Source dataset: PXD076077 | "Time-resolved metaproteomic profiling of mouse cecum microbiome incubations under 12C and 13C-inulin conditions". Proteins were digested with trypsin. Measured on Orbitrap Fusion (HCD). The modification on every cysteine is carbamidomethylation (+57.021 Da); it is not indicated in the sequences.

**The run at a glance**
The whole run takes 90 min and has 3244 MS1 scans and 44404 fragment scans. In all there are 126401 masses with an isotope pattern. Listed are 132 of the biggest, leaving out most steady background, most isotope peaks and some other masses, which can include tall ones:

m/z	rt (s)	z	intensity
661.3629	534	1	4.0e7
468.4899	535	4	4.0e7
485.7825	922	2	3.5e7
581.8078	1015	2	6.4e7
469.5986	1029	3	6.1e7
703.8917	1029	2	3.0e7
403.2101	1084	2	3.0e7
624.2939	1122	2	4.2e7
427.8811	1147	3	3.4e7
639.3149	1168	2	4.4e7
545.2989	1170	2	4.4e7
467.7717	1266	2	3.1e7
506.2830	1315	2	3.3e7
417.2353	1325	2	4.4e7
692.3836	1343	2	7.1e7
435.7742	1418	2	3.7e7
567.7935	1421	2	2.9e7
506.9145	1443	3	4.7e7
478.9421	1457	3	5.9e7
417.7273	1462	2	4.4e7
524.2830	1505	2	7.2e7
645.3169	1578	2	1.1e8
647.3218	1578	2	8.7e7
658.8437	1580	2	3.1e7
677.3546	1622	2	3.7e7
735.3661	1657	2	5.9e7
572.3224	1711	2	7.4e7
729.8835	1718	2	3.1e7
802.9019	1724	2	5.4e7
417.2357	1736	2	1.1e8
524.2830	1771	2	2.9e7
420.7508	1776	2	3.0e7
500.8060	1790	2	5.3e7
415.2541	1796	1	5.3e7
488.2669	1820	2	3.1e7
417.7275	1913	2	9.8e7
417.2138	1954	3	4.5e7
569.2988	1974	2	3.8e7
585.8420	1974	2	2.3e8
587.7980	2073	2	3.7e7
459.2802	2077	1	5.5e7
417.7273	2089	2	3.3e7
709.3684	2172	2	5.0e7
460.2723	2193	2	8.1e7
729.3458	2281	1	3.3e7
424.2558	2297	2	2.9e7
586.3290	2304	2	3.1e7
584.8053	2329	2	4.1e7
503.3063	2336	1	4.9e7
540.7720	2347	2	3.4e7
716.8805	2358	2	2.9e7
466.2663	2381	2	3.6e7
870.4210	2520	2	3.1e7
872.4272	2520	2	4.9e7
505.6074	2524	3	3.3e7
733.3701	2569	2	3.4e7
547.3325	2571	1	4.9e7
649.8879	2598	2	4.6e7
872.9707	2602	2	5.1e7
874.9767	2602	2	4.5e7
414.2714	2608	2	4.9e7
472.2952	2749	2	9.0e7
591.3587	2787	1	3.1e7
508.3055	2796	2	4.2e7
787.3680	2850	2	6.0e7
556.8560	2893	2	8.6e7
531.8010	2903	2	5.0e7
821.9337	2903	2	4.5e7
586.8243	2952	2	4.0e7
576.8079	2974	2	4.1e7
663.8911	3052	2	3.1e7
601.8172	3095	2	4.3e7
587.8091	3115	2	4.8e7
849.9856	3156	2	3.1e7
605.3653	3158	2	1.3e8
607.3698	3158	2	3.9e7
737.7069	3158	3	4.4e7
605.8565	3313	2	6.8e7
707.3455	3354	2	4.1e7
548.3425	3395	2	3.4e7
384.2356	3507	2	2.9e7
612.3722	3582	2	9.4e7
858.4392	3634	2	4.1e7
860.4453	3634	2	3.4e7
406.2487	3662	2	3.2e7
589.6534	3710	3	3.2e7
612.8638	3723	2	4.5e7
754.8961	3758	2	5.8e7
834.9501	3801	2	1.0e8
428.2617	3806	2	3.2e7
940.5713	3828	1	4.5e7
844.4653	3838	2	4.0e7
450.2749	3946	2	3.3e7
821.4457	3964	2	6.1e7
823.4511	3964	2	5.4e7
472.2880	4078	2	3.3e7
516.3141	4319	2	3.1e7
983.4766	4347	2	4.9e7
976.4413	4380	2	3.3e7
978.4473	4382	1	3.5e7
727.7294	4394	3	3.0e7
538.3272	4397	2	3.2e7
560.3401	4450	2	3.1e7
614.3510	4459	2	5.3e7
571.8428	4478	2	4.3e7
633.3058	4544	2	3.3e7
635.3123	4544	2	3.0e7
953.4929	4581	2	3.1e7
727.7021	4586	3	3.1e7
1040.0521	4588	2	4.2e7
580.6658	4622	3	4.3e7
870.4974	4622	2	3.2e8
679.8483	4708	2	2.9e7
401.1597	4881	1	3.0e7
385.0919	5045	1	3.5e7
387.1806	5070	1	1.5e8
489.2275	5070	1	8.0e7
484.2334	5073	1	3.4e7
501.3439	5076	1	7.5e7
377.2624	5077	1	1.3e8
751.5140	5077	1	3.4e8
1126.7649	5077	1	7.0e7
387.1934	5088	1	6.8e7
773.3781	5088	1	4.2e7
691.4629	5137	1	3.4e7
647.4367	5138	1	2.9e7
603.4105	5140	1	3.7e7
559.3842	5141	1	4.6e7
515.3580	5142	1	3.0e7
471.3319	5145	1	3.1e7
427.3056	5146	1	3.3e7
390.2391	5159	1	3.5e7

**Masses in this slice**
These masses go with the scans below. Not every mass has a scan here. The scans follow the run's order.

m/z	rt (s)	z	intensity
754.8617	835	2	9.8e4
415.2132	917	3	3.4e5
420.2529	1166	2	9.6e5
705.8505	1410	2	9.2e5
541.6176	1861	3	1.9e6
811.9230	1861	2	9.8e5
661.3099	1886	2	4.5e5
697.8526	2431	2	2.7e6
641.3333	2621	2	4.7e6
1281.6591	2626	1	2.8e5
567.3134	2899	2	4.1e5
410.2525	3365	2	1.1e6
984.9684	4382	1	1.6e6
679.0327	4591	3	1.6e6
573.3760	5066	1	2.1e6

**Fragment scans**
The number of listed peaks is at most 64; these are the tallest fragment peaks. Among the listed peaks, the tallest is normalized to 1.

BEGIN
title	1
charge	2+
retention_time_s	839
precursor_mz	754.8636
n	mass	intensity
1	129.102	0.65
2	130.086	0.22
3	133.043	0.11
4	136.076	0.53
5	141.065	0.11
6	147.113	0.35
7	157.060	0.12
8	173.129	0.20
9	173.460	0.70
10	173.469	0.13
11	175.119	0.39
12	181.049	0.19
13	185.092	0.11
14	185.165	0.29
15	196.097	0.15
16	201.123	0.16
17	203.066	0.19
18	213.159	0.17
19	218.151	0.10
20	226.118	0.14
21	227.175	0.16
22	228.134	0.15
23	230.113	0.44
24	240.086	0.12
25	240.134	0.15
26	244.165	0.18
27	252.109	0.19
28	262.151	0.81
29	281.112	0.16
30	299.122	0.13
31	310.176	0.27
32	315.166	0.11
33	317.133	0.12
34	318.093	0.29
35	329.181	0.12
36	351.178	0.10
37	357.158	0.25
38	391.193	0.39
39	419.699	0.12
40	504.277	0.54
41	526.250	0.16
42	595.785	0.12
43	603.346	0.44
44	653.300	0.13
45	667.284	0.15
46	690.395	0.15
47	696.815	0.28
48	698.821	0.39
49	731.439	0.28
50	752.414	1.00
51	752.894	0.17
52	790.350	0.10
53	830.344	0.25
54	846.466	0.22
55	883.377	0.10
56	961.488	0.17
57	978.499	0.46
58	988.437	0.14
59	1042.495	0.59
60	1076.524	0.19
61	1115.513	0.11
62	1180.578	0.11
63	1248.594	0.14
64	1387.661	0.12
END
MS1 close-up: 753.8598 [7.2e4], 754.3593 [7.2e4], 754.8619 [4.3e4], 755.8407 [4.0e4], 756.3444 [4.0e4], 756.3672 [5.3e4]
Peak labels:
| m/z | ion |
|---|---|
| 262.151 | y2 |
| 504.277 | y4 |
| 603.346 | y5 |
| 175.119 | y1 |
| 391.193 | y3 |
| 731.439 | y6 |
| 696.815 | y12++ |
| 846.466 | y7 |
| 173.129 | a2 |
| 1076.524 | y9 |
| 961.488 | y8 |
| 201.123 | b2 |
| 653.300 | y11++ |
| 595.785 | y10++ |
| 1115.513 | b10 |
Putative IDs: {"ISDNDDDKVIESR via the M+3 peak": "confident, 99%"}

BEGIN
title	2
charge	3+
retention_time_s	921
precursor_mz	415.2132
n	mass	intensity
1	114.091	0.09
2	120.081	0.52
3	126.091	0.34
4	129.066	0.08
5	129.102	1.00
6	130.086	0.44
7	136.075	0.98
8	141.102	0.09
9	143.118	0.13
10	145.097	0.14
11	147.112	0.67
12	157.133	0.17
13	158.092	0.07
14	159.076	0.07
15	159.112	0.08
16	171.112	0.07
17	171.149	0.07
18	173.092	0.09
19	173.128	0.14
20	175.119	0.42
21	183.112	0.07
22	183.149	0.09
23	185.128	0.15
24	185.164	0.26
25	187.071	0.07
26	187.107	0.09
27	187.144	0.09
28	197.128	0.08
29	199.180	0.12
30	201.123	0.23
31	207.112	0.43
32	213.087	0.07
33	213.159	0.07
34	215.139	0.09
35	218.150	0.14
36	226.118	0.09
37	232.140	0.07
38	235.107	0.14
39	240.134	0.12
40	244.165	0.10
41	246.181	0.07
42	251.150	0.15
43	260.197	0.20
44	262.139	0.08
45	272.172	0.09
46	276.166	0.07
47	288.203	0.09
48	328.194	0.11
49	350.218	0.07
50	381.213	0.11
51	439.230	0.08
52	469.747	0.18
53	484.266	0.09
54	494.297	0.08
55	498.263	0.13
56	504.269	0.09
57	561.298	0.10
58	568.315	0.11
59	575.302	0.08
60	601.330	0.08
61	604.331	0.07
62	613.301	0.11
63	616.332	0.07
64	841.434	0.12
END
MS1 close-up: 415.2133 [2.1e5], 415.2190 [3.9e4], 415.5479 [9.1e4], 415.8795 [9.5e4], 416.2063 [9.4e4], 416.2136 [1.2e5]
Peak labels:
| m/z | ion |
|---|---|
| 129.102 | y1-H2O |
| 136.075 | imm Y |
| 147.112 | y1 |
| 130.086 | y1-NH3 |
| 207.112 | a2 |
| 260.197 | y2 |
| 469.747 | y8++ |
| 235.107 | b2 |
| 841.434 | y7 |
| 568.315 | y5 |
| 159.112 | y3++ |
Putative IDs: {"AYAPCINHGIK": "leaning, 75%", "AYAPCINHGLK": "doubtful, 25%"}
Mass alone cannot separate the I and L versions.

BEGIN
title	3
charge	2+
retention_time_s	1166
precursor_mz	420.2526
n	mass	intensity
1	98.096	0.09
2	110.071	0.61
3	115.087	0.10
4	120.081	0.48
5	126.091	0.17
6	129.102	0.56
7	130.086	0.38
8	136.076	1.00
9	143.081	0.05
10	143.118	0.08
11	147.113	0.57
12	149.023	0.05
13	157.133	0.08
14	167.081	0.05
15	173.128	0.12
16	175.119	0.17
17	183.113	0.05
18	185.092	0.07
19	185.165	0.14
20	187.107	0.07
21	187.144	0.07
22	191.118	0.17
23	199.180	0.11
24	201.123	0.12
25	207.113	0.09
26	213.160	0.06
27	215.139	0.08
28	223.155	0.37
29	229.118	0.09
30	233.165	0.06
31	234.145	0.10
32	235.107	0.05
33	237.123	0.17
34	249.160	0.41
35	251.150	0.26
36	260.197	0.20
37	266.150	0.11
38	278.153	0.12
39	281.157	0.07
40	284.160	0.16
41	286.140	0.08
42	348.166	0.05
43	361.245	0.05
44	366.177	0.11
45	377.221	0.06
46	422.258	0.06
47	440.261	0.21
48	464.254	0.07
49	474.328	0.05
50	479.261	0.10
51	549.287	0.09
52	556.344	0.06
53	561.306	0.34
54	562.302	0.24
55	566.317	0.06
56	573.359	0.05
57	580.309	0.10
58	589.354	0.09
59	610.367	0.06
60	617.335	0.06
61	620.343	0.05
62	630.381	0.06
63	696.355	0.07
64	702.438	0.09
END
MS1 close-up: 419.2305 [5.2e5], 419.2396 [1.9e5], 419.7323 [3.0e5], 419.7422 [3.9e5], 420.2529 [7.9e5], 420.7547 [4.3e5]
Peak labels:
| m/z | ion |
|---|---|
| 110.071 | imm H |
| 147.113 | y1 |
| 129.102 | y1-H2O |
| 130.086 | y1-NH3 |
| 223.155 | a2 |
| 251.150 | b2 |
| 562.302 | b5-H2O |
| 260.197 | y2 |
| 366.177 | b3 |
| 479.261 | b4 |
| 580.309 | b5 |
| 589.354 | y5 |
| 702.438 | y6 |
| 474.328 | y4 |
| 361.245 | y3 |
| 348.166 | b3-H2O |
Putative IDs: {"HIDLTLK": "confident, 99%"}

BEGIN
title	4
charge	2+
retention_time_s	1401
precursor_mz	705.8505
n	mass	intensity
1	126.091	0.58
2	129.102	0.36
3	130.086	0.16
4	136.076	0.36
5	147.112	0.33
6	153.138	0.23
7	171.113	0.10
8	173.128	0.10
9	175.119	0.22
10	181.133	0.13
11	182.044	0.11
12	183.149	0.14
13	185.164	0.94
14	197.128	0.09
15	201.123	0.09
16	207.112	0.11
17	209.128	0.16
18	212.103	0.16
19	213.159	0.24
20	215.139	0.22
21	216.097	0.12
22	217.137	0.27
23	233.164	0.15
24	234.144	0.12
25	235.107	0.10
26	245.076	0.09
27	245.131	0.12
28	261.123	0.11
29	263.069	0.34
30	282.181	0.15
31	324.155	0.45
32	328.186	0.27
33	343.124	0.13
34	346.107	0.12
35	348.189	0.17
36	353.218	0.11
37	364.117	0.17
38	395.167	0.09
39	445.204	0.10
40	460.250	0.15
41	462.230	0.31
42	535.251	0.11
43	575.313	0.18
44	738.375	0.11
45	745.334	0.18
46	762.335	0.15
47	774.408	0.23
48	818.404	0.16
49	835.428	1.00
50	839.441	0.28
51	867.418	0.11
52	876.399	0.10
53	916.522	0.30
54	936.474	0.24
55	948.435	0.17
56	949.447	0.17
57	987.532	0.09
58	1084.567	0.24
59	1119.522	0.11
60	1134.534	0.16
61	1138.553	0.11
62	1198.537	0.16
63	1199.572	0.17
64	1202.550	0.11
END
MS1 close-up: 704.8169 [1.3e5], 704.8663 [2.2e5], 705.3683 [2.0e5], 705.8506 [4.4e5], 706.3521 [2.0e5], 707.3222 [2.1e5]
Peak labels:
| m/z | ion |
|---|---|
| 835.428 | y7 |
| 185.164 | a2 |
| 129.102 | y1-H2O |
| 136.076 | imm Y |
| 147.112 | y1 |
| 462.230 | y4 |
| 328.186 | b3 |
| 213.159 | b2 |
| 936.474 | y8 |
| 575.313 | y5 |
| 364.117 | int. DM(ox)T |
| 348.189 | y3 |
| 818.404 | y7-NH3 |
| 130.086 | y1-NH3 |
| 1198.537 | y10 |
| 1134.534 | y10-CH4SO |
| 234.144 | y2 |
| 346.107 | int. DM(ox)T-H2O |
| 738.375 | y6 |
| 445.204 | y4-NH3 |
Putative IDs: {"LVDM(ox)TPYINNSK": "confident, 99%"}

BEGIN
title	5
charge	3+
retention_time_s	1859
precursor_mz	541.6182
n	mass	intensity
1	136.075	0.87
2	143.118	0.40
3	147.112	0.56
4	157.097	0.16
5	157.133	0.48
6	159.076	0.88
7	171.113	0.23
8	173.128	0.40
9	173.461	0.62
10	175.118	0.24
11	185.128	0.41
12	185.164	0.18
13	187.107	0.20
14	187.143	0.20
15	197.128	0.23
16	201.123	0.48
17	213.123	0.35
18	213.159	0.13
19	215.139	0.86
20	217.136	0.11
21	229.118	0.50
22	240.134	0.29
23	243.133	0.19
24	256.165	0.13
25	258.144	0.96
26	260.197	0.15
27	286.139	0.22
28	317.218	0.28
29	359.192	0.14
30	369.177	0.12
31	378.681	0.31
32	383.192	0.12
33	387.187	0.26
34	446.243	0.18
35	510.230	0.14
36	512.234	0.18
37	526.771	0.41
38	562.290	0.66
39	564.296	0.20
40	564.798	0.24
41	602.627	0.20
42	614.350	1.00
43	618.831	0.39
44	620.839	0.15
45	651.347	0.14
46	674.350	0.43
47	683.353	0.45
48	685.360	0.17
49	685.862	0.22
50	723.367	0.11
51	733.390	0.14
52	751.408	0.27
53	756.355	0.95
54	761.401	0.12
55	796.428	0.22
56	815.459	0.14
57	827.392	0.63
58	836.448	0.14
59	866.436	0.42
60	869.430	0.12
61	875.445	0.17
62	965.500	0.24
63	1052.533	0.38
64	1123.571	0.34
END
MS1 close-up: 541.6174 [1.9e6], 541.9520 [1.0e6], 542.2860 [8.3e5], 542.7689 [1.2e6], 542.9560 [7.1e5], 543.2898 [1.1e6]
Peak labels:
| m/z | ion |
|---|---|
| 614.350 | y6 |
| 258.144 | b3 |
| 159.076 | b2 |
| 215.139 | int. EI-CO |
| 562.290 | y11++ |
| 147.112 | y1 |
| 229.118 | int. VE |
| 201.123 | int. VE-CO |
| 157.133 | int. IA-CO |
| 683.353 | y13++ |
| 674.350 | y13-H2O++ |
| 866.436 | y8 |
| 185.128 | int. IA |
| 526.771 | y10++ |
| 143.118 | int. GL-CO |
| 618.831 | y12++ |
| 1052.533 | y10 |
| 1123.571 | y11 |
| 240.134 | b3-H2O |
| 317.218 | y3 |
| 751.408 | y7 |
| 387.187 | b4 |
| 965.500 | y9 |
| 171.113 | int. GL |
| 286.139 | int. GVE |
| 187.107 | int. SV |
| 243.133 | int. EI |
| 157.097 | int. GV |
| 260.197 | y2 |
| 733.390 | y7-H2O |
| 359.192 | a4 |
| 761.401 | y15++ |
| 369.177 | b4-H2O |
Putative IDs: {"TGVEIASVDHPAEGLK": "confident, 99%"}

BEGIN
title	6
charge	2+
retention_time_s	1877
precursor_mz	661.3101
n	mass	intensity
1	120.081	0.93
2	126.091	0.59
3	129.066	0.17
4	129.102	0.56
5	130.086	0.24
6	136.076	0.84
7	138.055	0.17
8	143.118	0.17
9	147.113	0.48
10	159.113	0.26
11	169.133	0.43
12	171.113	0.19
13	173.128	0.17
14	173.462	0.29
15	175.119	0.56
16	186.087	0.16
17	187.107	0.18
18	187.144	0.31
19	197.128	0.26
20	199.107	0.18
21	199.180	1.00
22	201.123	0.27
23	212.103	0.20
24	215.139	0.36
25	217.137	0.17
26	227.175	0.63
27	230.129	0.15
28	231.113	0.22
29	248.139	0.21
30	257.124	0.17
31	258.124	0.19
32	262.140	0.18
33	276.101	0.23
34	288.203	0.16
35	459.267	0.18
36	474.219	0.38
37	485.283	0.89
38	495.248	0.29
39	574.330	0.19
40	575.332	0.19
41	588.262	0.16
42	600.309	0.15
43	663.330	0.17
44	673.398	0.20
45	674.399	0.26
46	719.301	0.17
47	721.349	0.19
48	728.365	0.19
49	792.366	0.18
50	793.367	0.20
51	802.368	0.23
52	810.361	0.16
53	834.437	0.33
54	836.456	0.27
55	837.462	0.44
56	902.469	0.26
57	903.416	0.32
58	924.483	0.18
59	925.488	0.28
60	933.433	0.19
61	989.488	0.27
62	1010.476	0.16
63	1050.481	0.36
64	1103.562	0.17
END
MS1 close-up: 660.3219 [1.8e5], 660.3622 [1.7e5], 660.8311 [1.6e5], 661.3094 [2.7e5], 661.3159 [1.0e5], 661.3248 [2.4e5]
Peak labels:
| m/z | ion |
|---|---|
| 129.102 | y1-H2O |
| 147.113 | y1 |
| 474.219 | y4 |
| 130.086 | y1-NH3 |
| 276.101 | b3 |
| 212.103 | b3-CH4SO |
| 933.433 | y8 |
| 262.140 | y2 |
| 129.066 | b2 |
| 719.301 | y6 |
| 588.262 | y5 |
Putative IDs: {"GAM(ox)LTIMNPDDK": "fairly confident, 90%"}

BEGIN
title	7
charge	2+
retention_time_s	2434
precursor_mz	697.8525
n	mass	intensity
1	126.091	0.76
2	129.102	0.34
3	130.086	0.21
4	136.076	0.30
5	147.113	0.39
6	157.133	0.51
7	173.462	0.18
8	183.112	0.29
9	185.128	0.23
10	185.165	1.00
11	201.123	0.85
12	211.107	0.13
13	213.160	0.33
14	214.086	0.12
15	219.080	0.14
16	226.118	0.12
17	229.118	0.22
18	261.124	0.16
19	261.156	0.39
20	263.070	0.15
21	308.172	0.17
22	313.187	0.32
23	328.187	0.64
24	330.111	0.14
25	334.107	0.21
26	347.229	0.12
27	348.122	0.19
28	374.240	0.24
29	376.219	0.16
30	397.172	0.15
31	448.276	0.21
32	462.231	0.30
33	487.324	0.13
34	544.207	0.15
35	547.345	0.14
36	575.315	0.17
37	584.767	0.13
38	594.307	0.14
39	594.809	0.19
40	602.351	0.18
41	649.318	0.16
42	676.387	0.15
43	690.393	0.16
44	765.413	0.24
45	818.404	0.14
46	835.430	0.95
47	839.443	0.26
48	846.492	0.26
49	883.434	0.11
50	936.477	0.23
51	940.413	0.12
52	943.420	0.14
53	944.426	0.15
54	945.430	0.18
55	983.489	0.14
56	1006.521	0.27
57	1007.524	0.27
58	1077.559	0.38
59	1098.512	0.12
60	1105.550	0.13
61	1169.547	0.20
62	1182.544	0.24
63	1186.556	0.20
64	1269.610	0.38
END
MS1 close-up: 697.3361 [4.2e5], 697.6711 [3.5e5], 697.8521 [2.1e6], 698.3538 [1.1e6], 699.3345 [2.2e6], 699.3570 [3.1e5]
Compared with scan 4, this peptide measures about 16.00 Da lighter. Recurring here: that scan's b2, b3, y1, y4, y5, y7 and y8. Moved by the same mass: that scan's y10 to 1182.544.
Peak labels:
| m/z | ion |
|---|---|
| 185.165 | a2 |
| 835.430 | y7 |
| 328.187 | b3 |
| 147.113 | y1 |
| 129.102 | y1-H2O |
| 213.160 | b2 |
| 462.231 | y4 |
| 136.076 | imm Y |
| 1182.544 | y10 |
| 936.477 | y8 |
| 130.086 | y1-NH3 |
| 348.122 | int. DMT |
| 575.315 | y5 |
| 330.111 | int. DMT-H2O |
| 818.404 | y7-NH3 |
Putative IDs: {"LVDMTPYINNSK": "confident, 99%"}

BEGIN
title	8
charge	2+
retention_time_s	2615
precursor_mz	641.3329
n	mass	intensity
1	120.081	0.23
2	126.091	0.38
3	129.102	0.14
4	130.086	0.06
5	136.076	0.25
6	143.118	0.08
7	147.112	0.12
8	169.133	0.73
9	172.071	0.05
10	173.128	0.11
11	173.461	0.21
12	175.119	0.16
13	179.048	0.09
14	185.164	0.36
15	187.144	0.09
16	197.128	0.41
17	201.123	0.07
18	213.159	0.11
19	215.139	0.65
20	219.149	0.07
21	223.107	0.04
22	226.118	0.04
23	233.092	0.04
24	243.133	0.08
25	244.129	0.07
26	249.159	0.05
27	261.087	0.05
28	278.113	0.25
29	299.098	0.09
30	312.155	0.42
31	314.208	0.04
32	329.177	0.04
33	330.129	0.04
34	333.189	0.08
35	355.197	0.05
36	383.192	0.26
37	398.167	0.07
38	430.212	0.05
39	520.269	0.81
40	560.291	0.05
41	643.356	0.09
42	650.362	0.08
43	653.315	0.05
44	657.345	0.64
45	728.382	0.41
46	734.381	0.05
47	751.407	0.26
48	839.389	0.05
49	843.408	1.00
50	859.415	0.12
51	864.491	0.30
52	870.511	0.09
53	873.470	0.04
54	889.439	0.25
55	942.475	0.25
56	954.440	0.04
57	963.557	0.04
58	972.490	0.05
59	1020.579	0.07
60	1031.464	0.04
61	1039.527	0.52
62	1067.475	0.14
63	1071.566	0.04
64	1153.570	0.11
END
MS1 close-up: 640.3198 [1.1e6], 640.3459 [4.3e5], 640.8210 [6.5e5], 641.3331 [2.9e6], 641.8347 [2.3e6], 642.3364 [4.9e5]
Peak labels:
| m/z | ion |
|---|---|
| 843.408 | y7 |
| 520.269 | y9++ |
| 215.139 | a2 |
| 657.345 | y5 |
| 1039.527 | y9 |
| 312.155 | int. PVD |
| 728.382 | y6 |
| 383.192 | int. PVDA |
| 942.475 | y8 |
| 175.119 | y1 |
| 243.133 | b2 |
| 560.291 | y4 |
| 329.177 | y5++ |
Putative IDs: {"EIPVDAPWQAR": "confident, 99%"}

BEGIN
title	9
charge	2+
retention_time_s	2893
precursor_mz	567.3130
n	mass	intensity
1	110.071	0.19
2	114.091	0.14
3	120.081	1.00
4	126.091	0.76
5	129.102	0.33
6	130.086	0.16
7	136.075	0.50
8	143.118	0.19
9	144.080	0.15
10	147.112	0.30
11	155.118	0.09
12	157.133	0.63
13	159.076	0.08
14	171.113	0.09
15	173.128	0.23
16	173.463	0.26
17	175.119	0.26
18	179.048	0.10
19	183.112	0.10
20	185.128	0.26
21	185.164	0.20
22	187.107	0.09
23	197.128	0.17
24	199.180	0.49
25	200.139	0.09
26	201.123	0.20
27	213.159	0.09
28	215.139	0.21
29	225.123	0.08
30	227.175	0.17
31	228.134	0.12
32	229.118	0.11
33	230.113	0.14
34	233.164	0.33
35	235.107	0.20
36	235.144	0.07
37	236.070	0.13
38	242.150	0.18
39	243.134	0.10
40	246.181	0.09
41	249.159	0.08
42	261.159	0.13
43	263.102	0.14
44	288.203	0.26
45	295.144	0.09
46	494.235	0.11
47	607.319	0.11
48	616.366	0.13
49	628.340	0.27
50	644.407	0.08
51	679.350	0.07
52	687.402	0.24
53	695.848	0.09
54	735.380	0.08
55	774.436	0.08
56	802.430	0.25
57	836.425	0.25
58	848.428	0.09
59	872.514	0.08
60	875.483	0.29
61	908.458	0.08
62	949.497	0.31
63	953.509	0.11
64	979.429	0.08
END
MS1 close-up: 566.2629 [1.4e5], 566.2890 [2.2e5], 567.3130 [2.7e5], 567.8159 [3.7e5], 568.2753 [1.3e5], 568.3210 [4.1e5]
Peak labels:
| m/z | ion |
|---|---|
| 120.081 | imm F |
| 157.133 | a2 |
| 129.102 | y1-H2O |
| 949.497 | y9 |
| 147.112 | y1 |
| 185.128 | b2 |
| 802.430 | y8 |
| 687.402 | y7 |
| 130.086 | y1-NH3 |
| 616.366 | y6 |
| 228.134 | int. AGV |
| 246.181 | y2 |
Putative IDs: {"ALFDAGVDVVK": "confident, 99%"}

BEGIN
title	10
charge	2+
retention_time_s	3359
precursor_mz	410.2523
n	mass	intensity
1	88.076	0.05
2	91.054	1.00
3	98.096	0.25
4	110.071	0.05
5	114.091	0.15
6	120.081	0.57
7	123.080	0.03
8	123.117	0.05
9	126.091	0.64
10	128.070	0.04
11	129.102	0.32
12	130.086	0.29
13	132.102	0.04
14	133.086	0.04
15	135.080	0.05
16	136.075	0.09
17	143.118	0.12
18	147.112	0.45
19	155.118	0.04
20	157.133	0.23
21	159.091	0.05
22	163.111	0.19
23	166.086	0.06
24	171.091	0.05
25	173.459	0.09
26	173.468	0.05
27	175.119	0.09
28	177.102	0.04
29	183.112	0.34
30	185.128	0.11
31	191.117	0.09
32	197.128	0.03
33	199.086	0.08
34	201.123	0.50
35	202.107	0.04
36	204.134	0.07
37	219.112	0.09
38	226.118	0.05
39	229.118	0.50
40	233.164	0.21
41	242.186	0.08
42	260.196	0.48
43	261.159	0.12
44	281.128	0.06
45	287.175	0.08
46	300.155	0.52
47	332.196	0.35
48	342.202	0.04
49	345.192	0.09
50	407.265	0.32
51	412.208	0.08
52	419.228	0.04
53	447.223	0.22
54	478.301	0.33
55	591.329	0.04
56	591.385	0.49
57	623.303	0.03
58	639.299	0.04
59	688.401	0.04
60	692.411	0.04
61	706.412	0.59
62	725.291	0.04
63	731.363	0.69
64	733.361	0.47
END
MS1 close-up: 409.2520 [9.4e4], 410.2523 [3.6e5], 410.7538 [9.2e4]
Peak labels:
| m/z | ion |
|---|---|
| 706.412 | y6 |
| 120.081 | imm F |
| 300.155 | int. DIA |
| 229.118 | b2 |
| 201.123 | a2 |
| 591.385 | y5 |
| 260.196 | y2 |
| 147.112 | y1 |
| 332.196 | int. IAF |
| 478.301 | y4 |
| 407.265 | y3 |
| 129.102 | y1-H2O |
| 130.086 | y1-NH3 |
| 447.223 | int. DIAF |
| 242.186 | y2-H2O |
| 688.401 | y6-H2O |
| 342.202 | b3 |
Putative IDs: {"LDIAFIK": "confident, 99%"}

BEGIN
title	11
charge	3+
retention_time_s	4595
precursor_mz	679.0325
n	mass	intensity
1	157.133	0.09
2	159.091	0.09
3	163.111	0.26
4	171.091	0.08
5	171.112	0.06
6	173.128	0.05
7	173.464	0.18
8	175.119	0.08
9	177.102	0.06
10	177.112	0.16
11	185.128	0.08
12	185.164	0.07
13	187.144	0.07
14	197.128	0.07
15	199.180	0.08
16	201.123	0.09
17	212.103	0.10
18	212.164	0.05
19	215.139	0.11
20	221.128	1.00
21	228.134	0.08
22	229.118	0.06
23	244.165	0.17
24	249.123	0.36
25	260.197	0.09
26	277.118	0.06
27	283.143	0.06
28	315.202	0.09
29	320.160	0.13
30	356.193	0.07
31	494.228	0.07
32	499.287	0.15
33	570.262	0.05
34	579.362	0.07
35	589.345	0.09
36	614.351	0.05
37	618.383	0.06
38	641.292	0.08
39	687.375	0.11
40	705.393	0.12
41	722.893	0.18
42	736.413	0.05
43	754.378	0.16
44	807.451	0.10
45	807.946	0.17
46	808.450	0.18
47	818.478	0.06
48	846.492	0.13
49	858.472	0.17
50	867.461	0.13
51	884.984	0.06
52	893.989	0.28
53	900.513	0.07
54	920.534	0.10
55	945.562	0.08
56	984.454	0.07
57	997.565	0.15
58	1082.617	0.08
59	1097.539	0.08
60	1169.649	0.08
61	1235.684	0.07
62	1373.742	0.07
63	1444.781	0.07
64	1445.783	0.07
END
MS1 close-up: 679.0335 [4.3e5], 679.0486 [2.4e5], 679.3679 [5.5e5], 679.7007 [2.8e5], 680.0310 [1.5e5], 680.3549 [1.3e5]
Peak labels: -
Putative IDs: unassigned

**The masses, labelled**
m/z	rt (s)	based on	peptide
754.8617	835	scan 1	ISDNDDDKVIESR via the M+3 peak
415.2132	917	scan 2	AYAPCINHGIK (I or L uncertain)
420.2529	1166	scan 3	HIDLTLK
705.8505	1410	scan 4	LVDM(ox)TPYINNSK
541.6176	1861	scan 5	TGVEIASVDHPAEGLK
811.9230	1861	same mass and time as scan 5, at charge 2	TGVEIASVDHPAEGLK
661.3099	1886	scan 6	GAM(ox)LTIMNPDDK
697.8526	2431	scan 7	LVDMTPYINNSK
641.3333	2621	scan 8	EIPVDAPWQAR
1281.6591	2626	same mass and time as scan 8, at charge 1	EIPVDAPWQAR
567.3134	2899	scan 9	ALFDAGVDVVK
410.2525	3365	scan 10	LDIAFIK
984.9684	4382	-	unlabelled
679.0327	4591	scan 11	unlabelled
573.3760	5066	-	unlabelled